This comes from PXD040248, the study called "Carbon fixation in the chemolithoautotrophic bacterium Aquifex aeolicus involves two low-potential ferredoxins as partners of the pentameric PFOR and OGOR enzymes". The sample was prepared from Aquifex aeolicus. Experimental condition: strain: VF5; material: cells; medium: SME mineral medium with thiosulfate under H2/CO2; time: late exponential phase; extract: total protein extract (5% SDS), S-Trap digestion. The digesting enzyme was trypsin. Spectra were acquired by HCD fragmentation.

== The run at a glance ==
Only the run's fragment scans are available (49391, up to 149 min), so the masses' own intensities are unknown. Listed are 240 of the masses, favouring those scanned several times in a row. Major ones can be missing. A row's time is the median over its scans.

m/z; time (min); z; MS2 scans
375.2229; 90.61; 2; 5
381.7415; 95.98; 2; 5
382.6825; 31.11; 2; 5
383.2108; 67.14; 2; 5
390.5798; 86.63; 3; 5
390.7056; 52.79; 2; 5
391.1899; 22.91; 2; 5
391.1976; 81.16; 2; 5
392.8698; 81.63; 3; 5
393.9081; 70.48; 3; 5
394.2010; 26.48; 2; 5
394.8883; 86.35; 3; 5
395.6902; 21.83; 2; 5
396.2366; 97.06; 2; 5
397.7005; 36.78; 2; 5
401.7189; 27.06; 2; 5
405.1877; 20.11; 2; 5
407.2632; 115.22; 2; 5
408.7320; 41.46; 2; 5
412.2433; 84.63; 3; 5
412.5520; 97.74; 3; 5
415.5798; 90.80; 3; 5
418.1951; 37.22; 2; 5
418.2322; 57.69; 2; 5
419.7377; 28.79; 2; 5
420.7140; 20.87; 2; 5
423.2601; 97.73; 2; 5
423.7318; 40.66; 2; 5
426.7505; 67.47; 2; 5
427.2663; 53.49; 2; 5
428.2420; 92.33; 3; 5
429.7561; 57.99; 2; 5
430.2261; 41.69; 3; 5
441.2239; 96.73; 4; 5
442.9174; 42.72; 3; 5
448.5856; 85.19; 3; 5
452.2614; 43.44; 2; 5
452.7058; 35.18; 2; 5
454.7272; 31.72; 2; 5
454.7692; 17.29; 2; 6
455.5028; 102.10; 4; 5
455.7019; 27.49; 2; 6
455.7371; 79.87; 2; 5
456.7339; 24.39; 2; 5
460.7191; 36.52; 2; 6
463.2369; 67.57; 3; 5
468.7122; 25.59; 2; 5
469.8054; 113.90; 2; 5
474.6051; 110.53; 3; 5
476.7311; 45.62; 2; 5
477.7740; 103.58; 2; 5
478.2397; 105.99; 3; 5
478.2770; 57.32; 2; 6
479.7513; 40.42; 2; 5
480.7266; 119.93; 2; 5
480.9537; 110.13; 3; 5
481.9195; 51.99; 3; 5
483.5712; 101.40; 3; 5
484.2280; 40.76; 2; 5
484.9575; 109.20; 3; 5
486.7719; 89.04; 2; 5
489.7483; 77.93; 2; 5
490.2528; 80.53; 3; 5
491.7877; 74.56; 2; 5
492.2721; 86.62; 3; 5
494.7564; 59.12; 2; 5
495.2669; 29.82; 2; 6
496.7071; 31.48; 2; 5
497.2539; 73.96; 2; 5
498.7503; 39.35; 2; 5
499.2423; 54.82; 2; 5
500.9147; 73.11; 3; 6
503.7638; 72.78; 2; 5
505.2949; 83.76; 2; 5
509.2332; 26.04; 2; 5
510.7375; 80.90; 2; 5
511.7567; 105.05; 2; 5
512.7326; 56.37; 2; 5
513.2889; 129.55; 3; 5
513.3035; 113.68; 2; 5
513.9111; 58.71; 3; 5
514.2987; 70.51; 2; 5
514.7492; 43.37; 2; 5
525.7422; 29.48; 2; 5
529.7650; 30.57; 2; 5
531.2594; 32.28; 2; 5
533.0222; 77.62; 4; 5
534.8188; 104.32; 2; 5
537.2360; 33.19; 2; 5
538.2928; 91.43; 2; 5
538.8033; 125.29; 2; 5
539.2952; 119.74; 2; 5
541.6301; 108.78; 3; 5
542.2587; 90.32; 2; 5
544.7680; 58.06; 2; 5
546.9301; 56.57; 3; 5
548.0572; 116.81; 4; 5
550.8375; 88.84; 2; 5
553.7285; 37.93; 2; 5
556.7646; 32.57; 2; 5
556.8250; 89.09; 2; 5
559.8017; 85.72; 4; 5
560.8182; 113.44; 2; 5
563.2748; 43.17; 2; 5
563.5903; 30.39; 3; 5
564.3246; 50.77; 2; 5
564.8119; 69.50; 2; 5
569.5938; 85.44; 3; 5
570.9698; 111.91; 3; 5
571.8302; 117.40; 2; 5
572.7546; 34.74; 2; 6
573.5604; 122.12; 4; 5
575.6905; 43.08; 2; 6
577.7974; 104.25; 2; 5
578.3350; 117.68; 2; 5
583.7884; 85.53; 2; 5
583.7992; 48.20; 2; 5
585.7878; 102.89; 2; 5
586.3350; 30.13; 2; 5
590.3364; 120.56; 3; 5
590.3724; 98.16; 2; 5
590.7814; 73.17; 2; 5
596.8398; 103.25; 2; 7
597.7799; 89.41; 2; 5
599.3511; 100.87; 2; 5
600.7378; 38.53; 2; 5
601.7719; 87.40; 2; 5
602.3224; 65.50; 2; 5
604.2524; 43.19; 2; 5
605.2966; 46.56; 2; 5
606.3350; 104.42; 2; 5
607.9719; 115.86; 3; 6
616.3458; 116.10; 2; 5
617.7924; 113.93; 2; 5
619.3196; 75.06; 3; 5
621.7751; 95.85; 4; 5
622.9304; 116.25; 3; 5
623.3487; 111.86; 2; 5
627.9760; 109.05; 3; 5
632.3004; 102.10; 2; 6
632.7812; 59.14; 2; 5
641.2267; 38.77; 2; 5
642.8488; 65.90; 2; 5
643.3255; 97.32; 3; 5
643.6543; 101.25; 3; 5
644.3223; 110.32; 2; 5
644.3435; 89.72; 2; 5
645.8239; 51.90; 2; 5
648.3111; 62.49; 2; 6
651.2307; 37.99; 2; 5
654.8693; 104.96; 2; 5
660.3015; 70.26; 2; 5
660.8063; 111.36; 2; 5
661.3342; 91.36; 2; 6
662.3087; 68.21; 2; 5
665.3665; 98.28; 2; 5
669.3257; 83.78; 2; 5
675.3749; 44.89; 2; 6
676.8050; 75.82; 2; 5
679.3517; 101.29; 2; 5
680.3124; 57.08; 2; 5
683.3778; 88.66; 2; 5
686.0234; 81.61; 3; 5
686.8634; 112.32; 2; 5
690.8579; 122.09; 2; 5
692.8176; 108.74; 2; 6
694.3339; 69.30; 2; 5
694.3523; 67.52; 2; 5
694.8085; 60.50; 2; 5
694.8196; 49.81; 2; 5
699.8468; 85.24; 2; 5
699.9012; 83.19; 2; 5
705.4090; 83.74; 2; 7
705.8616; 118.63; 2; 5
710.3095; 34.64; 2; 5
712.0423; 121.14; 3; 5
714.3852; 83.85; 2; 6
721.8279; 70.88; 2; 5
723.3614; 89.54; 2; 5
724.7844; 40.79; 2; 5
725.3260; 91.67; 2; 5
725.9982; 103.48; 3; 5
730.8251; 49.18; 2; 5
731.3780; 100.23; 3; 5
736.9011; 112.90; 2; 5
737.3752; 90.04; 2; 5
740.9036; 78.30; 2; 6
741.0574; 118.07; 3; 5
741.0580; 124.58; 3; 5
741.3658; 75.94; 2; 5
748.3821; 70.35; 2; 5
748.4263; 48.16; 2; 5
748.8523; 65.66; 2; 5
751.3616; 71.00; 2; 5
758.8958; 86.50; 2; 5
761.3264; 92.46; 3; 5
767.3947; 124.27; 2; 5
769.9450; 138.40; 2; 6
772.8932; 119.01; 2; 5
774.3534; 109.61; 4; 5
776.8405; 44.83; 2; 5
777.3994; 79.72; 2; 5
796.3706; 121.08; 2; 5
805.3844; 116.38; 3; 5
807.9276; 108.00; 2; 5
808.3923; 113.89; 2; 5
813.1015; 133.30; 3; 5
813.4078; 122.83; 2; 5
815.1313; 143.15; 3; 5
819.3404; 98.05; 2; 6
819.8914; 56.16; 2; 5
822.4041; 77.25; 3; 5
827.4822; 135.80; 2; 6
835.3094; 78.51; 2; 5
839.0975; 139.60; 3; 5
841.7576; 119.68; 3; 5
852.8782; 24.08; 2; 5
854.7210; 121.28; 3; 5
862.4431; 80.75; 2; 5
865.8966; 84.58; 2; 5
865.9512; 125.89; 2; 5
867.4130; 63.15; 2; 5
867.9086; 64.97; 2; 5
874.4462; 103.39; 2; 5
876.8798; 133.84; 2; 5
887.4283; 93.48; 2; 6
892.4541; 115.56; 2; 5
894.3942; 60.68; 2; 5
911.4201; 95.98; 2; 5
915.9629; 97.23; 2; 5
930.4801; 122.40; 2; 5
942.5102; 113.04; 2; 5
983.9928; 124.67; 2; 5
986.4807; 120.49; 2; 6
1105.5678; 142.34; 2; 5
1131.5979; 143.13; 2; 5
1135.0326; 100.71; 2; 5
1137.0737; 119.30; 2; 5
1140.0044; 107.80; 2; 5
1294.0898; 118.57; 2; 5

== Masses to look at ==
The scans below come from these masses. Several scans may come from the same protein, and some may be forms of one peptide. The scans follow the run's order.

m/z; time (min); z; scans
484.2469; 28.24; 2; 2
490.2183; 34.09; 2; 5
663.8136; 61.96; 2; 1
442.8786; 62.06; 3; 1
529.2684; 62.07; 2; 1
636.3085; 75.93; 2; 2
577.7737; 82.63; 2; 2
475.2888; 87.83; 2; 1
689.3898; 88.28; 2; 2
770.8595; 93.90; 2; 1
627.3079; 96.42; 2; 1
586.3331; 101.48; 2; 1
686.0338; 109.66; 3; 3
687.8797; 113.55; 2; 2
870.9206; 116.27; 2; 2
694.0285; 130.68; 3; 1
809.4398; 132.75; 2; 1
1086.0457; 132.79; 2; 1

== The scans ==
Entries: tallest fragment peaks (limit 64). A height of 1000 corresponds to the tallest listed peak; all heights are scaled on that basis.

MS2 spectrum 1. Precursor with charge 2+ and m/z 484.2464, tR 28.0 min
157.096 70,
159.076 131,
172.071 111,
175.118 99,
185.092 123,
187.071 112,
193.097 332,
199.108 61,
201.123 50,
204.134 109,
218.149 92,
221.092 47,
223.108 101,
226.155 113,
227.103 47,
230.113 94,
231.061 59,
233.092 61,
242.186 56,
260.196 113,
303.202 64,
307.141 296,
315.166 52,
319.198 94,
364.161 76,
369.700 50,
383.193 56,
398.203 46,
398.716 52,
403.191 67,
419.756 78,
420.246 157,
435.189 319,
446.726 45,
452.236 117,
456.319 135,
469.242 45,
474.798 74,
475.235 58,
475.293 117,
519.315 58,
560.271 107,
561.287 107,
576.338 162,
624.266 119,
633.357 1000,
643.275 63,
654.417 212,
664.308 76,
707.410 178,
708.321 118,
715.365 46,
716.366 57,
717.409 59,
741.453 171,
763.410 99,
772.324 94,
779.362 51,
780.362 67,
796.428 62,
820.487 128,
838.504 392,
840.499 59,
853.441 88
What it could be:
#1 GGGYGGVTTAK - high
Protein: Sulfide dehydrogenase, flavoprotein subunit (fccB', O66600)
Peak identities:
b3 172.07
y2-NH3 201.12
y2 218.15
internal-GGVT 315.17
y3 319.20
y8++ 398.72
y4 420.25
y10-H2O++ 446.73
parent-H2O++ 475.24
y5 519.32
y6 576.34
y7 633.36
y8 796.43
y9 853.44

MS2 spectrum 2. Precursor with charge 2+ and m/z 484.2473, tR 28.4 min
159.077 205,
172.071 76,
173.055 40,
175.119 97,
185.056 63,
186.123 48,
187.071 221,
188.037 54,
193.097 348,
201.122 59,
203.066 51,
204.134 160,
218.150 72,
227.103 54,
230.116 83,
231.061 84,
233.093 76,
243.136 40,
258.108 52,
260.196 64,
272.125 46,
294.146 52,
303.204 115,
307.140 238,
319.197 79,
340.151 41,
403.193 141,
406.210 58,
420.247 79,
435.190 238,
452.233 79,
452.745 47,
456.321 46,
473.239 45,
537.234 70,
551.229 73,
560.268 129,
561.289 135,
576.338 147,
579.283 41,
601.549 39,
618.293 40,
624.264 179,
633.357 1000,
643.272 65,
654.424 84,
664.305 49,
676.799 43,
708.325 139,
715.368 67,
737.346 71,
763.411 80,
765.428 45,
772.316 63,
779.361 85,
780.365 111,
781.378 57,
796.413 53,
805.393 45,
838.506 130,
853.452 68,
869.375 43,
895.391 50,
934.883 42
The same precursor as scan 1 and at about the same time. Shared peaks include scan 1's b3, y2, y3, y4, y6, y7, y8 and y9.
What it could be:
#1 GGGYGGVTTAK - high
Protein: Sulfide dehydrogenase, flavoprotein subunit (fccB', O66600)
Peak identities:
b3 172.07
y2-NH3 201.12
y2 218.15
y3 319.20
y4 420.25
y6 576.34
y7 633.36
y8 796.41
y9 853.45

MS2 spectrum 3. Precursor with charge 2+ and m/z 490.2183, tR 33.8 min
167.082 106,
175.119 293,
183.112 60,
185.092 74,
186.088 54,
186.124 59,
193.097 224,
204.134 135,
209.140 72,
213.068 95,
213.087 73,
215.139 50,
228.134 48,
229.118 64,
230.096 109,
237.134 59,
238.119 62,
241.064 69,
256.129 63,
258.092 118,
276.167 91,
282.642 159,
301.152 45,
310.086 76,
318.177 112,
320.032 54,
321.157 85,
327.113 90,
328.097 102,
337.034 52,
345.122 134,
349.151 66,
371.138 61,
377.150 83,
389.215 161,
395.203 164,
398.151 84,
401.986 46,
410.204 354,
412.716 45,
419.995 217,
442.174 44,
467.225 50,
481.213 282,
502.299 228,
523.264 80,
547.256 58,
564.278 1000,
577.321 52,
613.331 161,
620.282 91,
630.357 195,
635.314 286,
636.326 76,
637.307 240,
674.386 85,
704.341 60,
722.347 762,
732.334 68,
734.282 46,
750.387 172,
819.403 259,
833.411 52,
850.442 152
What it could be:
#1 C(cam)PSAPYER - high
Protein: Sulfide dehydrogenase, flavoprotein subunit (fccB', O66600)
Peak identities:
internal-PS-H2O 167.08
y1 175.12
internal-PS 185.09
a2 230.10
internal-PSA-H2O 238.12
internal-PSA 256.13
b2 258.09
y4++ 282.64
b3-H2O 327.11
b3 345.12
b4-H2O 398.15
y7++ 410.20
y3 467.23
parent-H2O++ 481.21
y4-NH3 547.26
y4 564.28
y5 635.31
y6-H2O 704.34
y6 722.35
y7 819.40

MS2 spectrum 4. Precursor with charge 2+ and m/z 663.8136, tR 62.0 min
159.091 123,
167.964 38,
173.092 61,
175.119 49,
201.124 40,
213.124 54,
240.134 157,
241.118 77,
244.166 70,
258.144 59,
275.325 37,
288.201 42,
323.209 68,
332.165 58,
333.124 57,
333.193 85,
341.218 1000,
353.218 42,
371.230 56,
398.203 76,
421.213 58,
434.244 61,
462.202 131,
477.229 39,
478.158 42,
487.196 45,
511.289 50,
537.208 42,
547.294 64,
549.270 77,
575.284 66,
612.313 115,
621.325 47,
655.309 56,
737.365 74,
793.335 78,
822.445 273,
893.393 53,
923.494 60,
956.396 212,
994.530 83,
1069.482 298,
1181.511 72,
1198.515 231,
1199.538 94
What it could be:
#1 KEIYEDDTWK - high
Protein: Sulfide dehydrogenase, flavoprotein subunit (fccB', O66600)
Peak identities:
imm(W) 159.09
b2-H2O 240.13
b2-NH3 241.12
b2 258.14
b5++ 332.17
y2 333.19
b3-H2O 353.22
b3 371.23
y3 434.24
y4 549.27
parent-NH3++ 655.31
y6 793.34
b7 893.39
y7 956.40
y8 1069.48
y9-NH3 1181.51
y9 1198.52

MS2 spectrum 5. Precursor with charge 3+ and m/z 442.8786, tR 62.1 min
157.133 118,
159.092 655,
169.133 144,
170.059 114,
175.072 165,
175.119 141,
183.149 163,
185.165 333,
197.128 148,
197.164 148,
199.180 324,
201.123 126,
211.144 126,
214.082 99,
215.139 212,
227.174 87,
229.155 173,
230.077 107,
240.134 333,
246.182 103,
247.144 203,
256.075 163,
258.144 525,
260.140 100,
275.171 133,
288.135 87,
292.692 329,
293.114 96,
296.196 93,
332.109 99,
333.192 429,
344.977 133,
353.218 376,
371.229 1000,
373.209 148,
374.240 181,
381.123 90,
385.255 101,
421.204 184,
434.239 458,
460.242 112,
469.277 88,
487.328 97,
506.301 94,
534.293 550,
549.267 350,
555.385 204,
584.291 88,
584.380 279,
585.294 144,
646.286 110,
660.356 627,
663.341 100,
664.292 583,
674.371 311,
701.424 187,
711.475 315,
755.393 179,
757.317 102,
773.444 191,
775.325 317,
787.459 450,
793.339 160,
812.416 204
Same neutral mass as scan 4, in a different charge state and at about the same time. The peaks in common include that scan's b2, b3, y2, y3, y4 and y6.
What it could be:
#1 KEIYEDDTWK - high
Protein: Sulfide dehydrogenase, flavoprotein subunit (fccB', O66600)
Peak identities:
imm(W) 159.09
b2-H2O 240.13
b2 258.14
internal-TW-CO 260.14
internal-TW 288.14
internal-YE 293.11
internal-DDT 332.11
y2 333.19
b3-H2O 353.22
b3 371.23
y3 434.24
b4 534.29
y4 549.27
y5-H2O 646.29
b5 663.34
y5 664.29
y6-H2O 775.33
y6 793.34

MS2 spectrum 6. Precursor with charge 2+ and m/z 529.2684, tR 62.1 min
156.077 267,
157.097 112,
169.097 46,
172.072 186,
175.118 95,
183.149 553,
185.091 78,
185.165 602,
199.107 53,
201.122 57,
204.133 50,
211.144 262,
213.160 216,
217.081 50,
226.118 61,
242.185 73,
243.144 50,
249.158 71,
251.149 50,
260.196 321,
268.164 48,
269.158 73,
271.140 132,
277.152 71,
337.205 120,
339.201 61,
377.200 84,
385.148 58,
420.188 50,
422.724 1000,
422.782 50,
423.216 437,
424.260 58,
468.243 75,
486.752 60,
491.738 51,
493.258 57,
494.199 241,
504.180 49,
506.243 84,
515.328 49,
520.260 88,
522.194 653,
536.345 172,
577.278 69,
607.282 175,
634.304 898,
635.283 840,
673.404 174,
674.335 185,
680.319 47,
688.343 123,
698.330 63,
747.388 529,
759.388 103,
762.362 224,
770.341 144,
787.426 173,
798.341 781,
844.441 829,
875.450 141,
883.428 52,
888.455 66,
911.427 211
What it could be:
#1 (pyro)-QGSEHLYLK - high
Protein: Sulfide dehydrogenase, flavoprotein subunit (fccB', O66600)
Peak identities:
y2-H2O 242.19
y2 260.20
y5++ 337.21
a5 494.20
b5-H2O 504.18
parent-H2O++ 520.26
b5 522.19
y4 536.35
a6 607.28
b6 635.28
y5 673.40
b7 798.34
a8 883.43
b8 911.43
Apparently also in the isolation window: VLPLGAETEK (2+, m/z 528.80): b2 213.16, y3 377.20, y4 506.24, y6 634.30, y7 747.39, y8 844.44

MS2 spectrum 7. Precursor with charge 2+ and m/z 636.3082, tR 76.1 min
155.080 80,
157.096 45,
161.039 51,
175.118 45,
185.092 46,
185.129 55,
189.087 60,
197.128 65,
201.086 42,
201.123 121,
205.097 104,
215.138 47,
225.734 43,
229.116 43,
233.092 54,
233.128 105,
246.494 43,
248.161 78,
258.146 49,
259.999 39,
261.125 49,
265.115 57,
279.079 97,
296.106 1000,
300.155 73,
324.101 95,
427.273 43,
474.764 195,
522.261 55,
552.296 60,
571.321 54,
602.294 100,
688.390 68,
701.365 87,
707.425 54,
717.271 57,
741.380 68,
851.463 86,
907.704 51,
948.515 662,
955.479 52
What it could be:
#1 C(cam)YPYNNLVTK - medium
Protein: Sulfide dehydrogenase, flavoprotein subunit (fccB', O66600), if the peptide is right
Peak identities:
internal-VT 201.12
internal-YP-CO 233.13
y2 248.16
internal-YP 261.13
a2 296.11
b2 324.10
y8++ 474.76
internal-PYNNL 602.29
internal-PYNNLV 701.37
y7 851.46
y8 948.52

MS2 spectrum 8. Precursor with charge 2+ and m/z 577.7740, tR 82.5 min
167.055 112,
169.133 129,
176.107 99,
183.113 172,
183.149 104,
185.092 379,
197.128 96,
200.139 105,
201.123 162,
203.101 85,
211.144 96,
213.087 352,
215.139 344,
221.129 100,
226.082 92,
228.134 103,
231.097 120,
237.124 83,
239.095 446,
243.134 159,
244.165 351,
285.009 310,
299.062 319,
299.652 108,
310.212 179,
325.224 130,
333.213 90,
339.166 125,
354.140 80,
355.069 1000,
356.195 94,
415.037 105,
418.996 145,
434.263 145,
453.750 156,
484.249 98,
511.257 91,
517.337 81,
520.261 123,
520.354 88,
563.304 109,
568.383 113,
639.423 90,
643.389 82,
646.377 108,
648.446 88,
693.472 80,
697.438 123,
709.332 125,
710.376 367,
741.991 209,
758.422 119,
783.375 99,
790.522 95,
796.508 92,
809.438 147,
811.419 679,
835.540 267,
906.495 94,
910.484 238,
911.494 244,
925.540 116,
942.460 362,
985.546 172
What it could be:
#1 DPMTFETSVK - high
Protein: Sulfide dehydrogenase, flavoprotein subunit (fccB', O66600)
Peak identities:
a2 185.09
b2 213.09
y3 333.21
y4 434.26
y9-H2O++ 511.26
y9++ 520.26
y5 563.30
y6 710.38
y7 811.42
y8 942.46

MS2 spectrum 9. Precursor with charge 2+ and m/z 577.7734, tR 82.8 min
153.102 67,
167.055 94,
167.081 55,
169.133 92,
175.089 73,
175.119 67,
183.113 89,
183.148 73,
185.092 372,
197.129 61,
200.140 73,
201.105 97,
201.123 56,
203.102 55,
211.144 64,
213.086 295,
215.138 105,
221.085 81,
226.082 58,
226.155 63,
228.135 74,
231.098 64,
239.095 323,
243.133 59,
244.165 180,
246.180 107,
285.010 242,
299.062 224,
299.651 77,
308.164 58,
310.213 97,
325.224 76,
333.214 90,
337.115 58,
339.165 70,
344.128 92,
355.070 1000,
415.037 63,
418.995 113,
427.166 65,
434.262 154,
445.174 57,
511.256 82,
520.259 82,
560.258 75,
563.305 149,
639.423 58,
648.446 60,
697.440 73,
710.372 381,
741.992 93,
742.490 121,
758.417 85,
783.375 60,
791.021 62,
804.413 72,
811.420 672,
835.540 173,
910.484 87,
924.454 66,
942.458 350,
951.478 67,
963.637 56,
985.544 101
The same precursor as scan 8 and at about the same time. Recurring here: that scan's b2, y3, y4, y5, y6, y7, y8 and y9++.
What it could be:
#1 DPMTFETSVK - high
Protein: Sulfide dehydrogenase, flavoprotein subunit (fccB', O66600)
Peak identities:
a2 185.09
b2 213.09
y2 246.18
y3 333.21
b3 344.13
b4-H2O 427.17
y4 434.26
b4 445.17
y9-H2O++ 511.26
y9++ 520.26
y5 563.31
y6 710.37
y7 811.42
y8-H2O 924.45
y8 942.46

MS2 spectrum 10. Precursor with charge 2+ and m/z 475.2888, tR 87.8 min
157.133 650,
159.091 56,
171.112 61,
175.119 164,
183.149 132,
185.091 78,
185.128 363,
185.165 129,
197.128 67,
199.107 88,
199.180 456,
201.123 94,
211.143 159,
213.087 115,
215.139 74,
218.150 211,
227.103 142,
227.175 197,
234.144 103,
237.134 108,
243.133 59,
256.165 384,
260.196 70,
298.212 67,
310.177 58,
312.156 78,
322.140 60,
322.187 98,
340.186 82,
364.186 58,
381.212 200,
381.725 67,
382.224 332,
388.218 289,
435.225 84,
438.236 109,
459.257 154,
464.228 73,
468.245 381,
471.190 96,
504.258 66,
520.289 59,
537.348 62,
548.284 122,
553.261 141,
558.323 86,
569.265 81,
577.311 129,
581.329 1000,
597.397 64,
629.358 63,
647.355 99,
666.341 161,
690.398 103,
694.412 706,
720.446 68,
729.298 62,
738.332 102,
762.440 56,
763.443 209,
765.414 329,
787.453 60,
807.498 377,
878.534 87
What it could be:
#1 AALILSYAK - high
Protein: Sulfide dehydrogenase, flavoprotein subunit (fccB', O66600)
Peak identities:
y2-NH3 201.12
y2 218.15
b3 256.17
internal-ALI 298.21
internal-SYA 322.14
y3-NH3 364.19
y3 381.21
internal-LSYA 435.23
y4 468.25
y5 581.33
y6 694.41
y7 807.50
y8 878.53

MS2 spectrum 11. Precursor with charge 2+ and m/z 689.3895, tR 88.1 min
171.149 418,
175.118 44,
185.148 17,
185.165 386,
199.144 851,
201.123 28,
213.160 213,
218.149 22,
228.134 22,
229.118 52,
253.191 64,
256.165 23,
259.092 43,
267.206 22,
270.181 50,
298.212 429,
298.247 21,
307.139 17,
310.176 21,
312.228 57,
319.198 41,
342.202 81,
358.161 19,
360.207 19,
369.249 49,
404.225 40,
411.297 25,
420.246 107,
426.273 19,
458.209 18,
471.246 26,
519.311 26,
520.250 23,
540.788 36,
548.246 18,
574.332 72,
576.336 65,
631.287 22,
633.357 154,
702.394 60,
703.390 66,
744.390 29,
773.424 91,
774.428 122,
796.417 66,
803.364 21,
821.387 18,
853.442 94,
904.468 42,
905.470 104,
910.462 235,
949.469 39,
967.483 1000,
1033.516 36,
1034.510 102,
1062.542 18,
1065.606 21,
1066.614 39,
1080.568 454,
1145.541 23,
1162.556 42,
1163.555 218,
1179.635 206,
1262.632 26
Relative to scan 2, the neutral mass is about 410.28 Da heavier. Shared peaks include scan 2's y2, y3, y4, y6, y7, y8 and y9.
What it could be:
#1 VVVLGGGYGGVTTAK - high
Protein: Sulfide dehydrogenase, flavoprotein subunit (fccB', O66600)
Peak identities:
a2 171.15
b2 199.14
y2-NH3 201.12
y2 218.15
internal-LGG 228.13
internal-VLG 270.18
b3 298.21
internal-VVL 312.23
y3 319.20
internal-VVLG 369.25
b4 411.30
y4 420.25
y5 519.31
y12++ 540.79
y6 576.34
y7 633.36
y8 796.42
y9 853.44
y10 910.46
y11-H2O 949.47
y11 967.48
y12 1080.57
y13 1179.64
Apparently also in the isolation window: IVEEMAQGLTQR (2+, m/z 687.86): y1 175.12, b2 213.16, b3 342.20, y3 404.23, b4 471.25, y5 574.33, y6 702.39, y7 773.42, y8 904.47, y9 1033.52, y10 1162.56

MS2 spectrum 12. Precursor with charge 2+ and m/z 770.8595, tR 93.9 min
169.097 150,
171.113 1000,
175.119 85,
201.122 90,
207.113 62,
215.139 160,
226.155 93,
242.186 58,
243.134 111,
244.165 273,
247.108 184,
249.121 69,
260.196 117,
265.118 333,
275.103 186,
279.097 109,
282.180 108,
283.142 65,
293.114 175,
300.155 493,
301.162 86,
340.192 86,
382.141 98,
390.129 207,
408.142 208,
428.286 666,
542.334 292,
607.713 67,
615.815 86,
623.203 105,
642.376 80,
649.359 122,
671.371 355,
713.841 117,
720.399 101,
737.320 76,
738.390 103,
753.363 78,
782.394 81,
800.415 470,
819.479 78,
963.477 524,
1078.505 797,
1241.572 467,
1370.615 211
What it could be:
#1 GIEYDYEENPALK - high
Protein: Sulfide dehydrogenase, flavoprotein subunit (fccB', O66600)
Peak identities:
internal-PA 169.10
b2 171.11
internal-IE-CO 215.14
y2-H2O 242.19
internal-IE 243.13
y2 260.20
internal-EY-CO 265.12
internal-EY-H2O 275.10
internal-YD 279.10
internal-PAL 282.18
internal-NPA 283.14
internal-EY 293.11
b3 300.16
internal-EYD-H2O 390.13
internal-EYD 408.14
y4 428.29
y5 542.33
y6 671.37
y7 800.42
y8 963.48
y9 1078.51
y10 1241.57
y11 1370.62

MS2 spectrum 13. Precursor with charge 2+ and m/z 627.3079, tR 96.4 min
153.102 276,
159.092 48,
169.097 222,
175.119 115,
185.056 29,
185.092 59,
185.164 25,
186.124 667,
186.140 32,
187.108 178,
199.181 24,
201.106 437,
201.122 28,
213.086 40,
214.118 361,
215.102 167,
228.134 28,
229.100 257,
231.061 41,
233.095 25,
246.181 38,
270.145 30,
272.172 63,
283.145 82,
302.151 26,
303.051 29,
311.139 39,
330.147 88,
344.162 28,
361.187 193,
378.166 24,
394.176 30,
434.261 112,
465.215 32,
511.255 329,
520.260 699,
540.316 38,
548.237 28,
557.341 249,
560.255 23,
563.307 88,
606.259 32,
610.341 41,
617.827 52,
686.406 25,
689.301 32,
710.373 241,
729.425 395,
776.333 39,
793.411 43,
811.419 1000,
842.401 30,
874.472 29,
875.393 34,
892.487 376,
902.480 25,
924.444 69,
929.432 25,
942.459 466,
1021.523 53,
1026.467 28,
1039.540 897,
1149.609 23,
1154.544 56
Compared with scan 8, the neutral mass is about 99.07 Da heavier. Shared peaks include scan 8's y4, y5, y6, y7, y8 and y9++.
What it could be:
#1 VDPMTFETSVK - high
Protein: Sulfide dehydrogenase, flavoprotein subunit (fccB', O66600)
Peak identities:
a2 187.11
b2 215.10
y2 246.18
internal-PMT 330.15
internal-TFE 378.17
y4 434.26
y9-H2O++ 511.26
y9++ 520.26
y5 563.31
internal-PMTFE 606.26
y6 710.37
y7-H2O 793.41
y7 811.42
y8-H2O 924.44
y8 942.46
y10 1154.54

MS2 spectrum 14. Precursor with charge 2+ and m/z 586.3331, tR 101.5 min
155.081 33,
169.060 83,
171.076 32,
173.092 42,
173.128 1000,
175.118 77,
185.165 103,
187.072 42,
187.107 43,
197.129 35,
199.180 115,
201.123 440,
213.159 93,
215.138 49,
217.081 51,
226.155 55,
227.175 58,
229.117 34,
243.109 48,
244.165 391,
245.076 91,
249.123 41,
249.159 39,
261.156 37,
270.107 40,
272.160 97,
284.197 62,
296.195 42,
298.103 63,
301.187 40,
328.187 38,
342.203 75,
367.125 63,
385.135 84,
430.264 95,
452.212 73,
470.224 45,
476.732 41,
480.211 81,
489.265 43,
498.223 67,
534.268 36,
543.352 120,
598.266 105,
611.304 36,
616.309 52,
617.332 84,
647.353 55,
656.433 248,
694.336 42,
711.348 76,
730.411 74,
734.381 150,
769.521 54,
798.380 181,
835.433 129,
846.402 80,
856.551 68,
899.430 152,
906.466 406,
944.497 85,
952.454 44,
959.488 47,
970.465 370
What it could be:
#1 EGESILISVPK - high
Protein: Sulfide dehydrogenase, flavoprotein subunit (fccB', O66600)
Peak identities:
b2-H2O 169.06
b2 187.07
y2-H2O 226.16
y2 244.17
b3-H2O 298.10
b4-H2O 385.14
y4 430.26
b5-H2O 498.22
y5 543.35
b6-H2O 611.30
y6 656.43
y7 769.52
y8 856.55

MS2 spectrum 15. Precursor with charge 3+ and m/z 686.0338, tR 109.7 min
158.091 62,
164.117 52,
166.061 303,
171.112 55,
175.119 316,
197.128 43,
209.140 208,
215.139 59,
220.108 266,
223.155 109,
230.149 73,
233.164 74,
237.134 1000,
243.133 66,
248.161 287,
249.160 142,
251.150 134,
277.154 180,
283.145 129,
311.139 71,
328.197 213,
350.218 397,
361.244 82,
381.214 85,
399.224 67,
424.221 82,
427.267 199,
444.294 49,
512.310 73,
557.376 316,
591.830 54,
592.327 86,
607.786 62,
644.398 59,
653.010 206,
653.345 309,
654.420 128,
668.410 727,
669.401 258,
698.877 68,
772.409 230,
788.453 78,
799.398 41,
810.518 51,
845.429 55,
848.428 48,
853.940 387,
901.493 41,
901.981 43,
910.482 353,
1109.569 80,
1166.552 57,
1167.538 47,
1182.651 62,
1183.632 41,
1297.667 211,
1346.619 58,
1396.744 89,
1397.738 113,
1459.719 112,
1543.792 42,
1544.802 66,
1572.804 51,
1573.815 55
What it could be:
#1 VHLYFVDENERPPVLTK - high
Protein: Sulfide dehydrogenase, flavoprotein subunit (fccB', O66600)
Peak identities:
internal-PV 197.13
a2 209.14
internal-LT 215.14
internal-HL-CO 223.16
y2-H2O 230.15
b2 237.13
y2 248.16
internal-LY-CO 249.16
internal-HL 251.15
internal-LY 277.15
internal-YF-CO 283.15
internal-YF 311.14
b3 350.22
y3 361.24
internal-LYF 424.22
y10++ 591.83
y16+++ 653.01
y16+++ iso1 653.35
y6 654.42
y12++ 698.88
y13++ 772.41
y7 810.52
y14-NH3++ 845.43
b14++ 848.43
y14++ 853.94
y15++ 910.48
y10 1182.65
y11 1297.67
y12 1396.74
y12 iso1 1397.74

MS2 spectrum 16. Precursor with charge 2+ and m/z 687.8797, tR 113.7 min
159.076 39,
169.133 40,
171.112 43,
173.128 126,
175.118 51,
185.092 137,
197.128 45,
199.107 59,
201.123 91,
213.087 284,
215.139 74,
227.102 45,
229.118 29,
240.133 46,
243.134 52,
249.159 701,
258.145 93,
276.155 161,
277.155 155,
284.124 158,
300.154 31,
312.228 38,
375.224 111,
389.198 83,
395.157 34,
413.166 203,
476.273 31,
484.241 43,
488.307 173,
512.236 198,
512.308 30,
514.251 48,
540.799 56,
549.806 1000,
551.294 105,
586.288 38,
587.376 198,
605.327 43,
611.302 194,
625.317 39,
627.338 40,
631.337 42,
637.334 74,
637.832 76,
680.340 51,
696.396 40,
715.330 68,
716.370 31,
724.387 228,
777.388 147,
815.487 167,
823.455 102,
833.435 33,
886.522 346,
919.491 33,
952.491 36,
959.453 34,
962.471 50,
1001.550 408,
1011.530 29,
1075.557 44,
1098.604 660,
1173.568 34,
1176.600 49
What it could be:
#1 LYPDAEVVLVEK - high
Protein: Sulfide dehydrogenase, flavoprotein subunit (fccB', O66600)
Peak identities:
internal-PD-CO 185.09
internal-EV-CO 201.12
internal-PD 213.09
internal-EV 229.12
a2 249.16
y2-H2O 258.15
y2 276.16
b2 277.16
internal-PDA 284.12
internal-AEV 300.15
internal-VVL 312.23
y3 375.22
internal-PDAE 413.17
y4 488.31
internal-PDAEV 512.24
y10-H2O++ 540.80
y10++ 549.81
y5 587.38
internal-PDAEVV 611.30
y11++ 631.34
y7 815.49
y8 886.52
y9 1001.55
y10 1098.60

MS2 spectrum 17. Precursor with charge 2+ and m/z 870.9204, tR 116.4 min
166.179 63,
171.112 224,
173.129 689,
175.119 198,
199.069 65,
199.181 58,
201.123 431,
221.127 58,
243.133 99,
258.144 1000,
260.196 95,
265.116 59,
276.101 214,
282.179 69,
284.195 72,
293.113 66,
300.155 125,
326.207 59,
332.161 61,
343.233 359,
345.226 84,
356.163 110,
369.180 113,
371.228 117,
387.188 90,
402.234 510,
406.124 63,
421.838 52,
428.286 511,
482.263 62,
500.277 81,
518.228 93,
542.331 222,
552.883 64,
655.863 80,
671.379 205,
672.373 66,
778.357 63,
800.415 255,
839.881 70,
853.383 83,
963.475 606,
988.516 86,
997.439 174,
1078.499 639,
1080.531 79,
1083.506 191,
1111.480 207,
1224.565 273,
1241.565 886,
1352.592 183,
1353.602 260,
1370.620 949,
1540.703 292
Relative to scan 12, the neutral mass is about 200.12 Da heavier. The peaks in common include that scan's y4, y5, y6, y7, y8, y9, y10 and y11. Shifted by that mass: scan 12's b2 to 371.23 (b4 here), b3 to 500.28 (b5 here).
What it could be:
#1 SLGIEYDYEENPALK - high
Protein: Sulfide dehydrogenase, flavoprotein subunit (fccB', O66600)
Peak identities:
internal-LG 171.11
a2 173.13
b2 201.12
internal-IE 243.13
b3 258.14
y2 260.20
internal-EY-CO 265.12
internal-PAL 282.18
internal-LGI 284.20
internal-EY 293.11
internal-GIE 300.16
a4 343.23
b4 371.23
y4 428.29
b5-H2O 482.26
b5 500.28
y5 542.33
y6 671.38
b7 778.36
y7 800.42
y8 963.48
y9 1078.50
y10 1241.57
y11-H2O 1352.59
y11-H2O iso1 1353.60
y11 1370.62
y13 1540.70

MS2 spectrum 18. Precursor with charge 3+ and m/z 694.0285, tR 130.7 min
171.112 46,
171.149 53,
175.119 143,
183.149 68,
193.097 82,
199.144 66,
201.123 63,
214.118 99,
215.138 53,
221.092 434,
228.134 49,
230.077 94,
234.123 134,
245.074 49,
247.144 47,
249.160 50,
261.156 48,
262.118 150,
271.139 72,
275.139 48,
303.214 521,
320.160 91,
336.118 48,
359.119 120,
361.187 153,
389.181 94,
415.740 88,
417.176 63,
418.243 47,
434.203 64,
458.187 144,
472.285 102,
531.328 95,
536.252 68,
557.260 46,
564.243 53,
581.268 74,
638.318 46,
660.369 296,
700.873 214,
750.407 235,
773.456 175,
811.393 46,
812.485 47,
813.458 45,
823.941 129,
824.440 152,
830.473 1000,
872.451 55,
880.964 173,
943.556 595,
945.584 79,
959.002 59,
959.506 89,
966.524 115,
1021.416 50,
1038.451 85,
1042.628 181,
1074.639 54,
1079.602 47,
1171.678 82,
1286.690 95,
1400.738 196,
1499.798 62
What it could be:
#1 YGVNFVNDEVIGIELDKR - high
Protein: Sulfide dehydrogenase, flavoprotein subunit (fccB', O66600)
Peak identities:
internal-IG 171.11
y1 175.12
a2 193.10
internal-VN 214.12
b2 221.09
internal-ND 230.08
internal-NF-CO 234.12
internal-FV 247.14
internal-NF 262.12
internal-GVN 271.14
y2 303.21
b3 320.16
internal-NDE 359.12
internal-VNF 361.19
y7++ 415.74
b4-NH3 417.18
y3 418.24
b4 434.20
internal-VNDE 458.19
y8++ 472.29
y4 531.33
b5-NH3 564.24
b5 581.27
y5 660.37
y12++ 700.87
y13++ 750.41
y6 773.46
y14++ 823.94
y14++ iso1 824.44
y7 830.47
y15-NH3++ 872.45
y15++ 880.96
y8 943.56
y17++ 959.00
y17++ iso1 959.51
b9-NH3 1021.42
b9 1038.45
y9 1042.63
y10 1171.68
y11 1286.69
y12 1400.74
y13 1499.80

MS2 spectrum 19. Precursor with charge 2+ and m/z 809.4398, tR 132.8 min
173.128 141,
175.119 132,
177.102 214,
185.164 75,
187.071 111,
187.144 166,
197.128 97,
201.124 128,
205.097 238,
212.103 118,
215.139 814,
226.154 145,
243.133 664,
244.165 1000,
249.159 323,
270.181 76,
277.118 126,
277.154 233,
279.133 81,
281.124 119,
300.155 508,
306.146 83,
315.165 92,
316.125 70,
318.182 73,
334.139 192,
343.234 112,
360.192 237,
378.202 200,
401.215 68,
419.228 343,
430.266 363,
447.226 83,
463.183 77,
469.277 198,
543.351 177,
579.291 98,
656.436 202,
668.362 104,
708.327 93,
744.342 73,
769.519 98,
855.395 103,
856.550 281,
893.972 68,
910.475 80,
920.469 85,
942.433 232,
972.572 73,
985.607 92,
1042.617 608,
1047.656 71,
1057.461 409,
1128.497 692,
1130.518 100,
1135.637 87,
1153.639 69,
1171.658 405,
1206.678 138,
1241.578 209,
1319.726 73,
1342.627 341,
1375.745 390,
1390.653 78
Relative to scan 14, this peptide measures about 446.21 Da heavier. The peaks in common include scan 14's y2, y4, y5, y6, y7 and y8.
What it could be:
#1 LEGFEGESILISVPK - high
Protein: Sulfide dehydrogenase, flavoprotein subunit (fccB', O66600)
Peak identities:
internal-SI-CO 173.13
internal-GF-CO 177.10
internal-EG 187.07
internal-VP 197.13
internal-SI 201.12
internal-GF 205.10
a2 215.14
y2-H2O 226.15
b2 243.13
y2 244.17
internal-FE 277.12
b3 300.16
internal-EGF 334.14
y3 343.23
a4 419.23
y4 430.27
b4 447.23
internal-EGFE 463.18
y5 543.35
y6 656.44
y7 769.52
y8 856.55
y10 1042.62
y11-H2O 1153.64
y11 1171.66
y13 1375.75

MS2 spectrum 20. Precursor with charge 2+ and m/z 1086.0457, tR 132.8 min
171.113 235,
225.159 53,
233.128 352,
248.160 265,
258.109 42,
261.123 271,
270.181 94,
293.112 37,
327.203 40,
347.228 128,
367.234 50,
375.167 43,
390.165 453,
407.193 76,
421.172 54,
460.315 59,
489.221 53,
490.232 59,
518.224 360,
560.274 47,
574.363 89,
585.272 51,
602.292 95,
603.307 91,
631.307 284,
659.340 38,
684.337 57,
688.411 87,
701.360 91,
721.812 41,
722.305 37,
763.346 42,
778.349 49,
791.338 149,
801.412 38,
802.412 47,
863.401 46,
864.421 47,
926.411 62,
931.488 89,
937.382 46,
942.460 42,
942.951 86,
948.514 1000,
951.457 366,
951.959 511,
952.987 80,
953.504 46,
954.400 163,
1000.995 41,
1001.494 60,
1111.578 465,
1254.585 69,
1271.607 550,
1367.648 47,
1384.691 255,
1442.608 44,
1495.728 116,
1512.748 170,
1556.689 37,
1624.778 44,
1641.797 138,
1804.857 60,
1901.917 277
What it could be:
#1 GLVPYEQLC(cam)YPYNNLVTK - high
Protein: Sulfide dehydrogenase, flavoprotein subunit (fccB', O66600)
Peak identities:
b2 171.11
internal-PY-CO 233.13
y2 248.16
internal-EQ 258.11
internal-PY 261.12
b3 270.18
internal-YE 293.11
internal-NLV 327.20
y3 347.23
b4 367.23
internal-PYN 375.17
internal-PYE 390.17
internal-YEQ 421.17
y4 460.32
internal-PYEQ 518.22
internal-PYNNL 602.29
internal-PYEQL 631.31
b6 659.34
y11-NH3++ 684.34
internal-PYNNLV 701.36
internal-PYEQLC(cam) 791.34
y8-NH3 931.49
y15-H2O++ 942.46
y15-NH3++ 942.95
y8 948.51
y15++ 951.46
y15++ iso1 951.96
y16++ 1001.00
y16++ iso1 1001.49
y9 1111.58
y10-NH3 1254.59
y10 1271.61
y11 1384.69
y12-NH3 1495.73
y12 1512.75
y13-NH3 1624.78
y13 1641.80
y14 1804.86
y15 1901.92

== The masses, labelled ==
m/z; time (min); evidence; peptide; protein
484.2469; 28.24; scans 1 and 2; GGGYGGVTTAK; fccB'
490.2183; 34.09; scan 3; C(cam)PSAPYER; fccB'
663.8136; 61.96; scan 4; KEIYEDDTWK; fccB'
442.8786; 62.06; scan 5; KEIYEDDTWK; fccB'
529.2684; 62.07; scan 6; (pyro)-QGSEHLYLK; fccB'
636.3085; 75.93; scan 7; C(cam)YPYNNLVTK (uncertain); fccB', if the peptide is right
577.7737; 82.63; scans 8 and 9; DPMTFETSVK; fccB'
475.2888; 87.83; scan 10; AALILSYAK; fccB'
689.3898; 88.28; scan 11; VVVLGGGYGGVTTAK; fccB'
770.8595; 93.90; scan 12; GIEYDYEENPALK; fccB'
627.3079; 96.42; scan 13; VDPMTFETSVK; fccB'
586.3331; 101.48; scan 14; EGESILISVPK; fccB'
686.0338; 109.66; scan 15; VHLYFVDENERPPVLTK; fccB'
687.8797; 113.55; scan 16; LYPDAEVVLVEK; fccB'
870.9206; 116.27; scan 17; SLGIEYDYEENPALK; fccB'
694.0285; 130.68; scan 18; YGVNFVNDEVIGIELDKR; fccB'
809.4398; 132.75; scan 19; LEGFEGESILISVPK; fccB'
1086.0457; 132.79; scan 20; GLVPYEQLC(cam)YPYNNLVTK; fccB'

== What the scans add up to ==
- Scans 1, 2, 3, 4, 5, 6, 8, 9, 10, 11, 12, 13, 14, 15, 16, 17, 18, 19 and 20: 16 peptides of Sulfide dehydrogenase, flavoprotein subunit (fccB', O66600). These scans cover residues 38-52, 57-68, 84-119, 136-150, 162-170, 173-187, 192-208, 214-230, 301-311 and 388-397 of its 417 residues. Scan 7 may belong here too.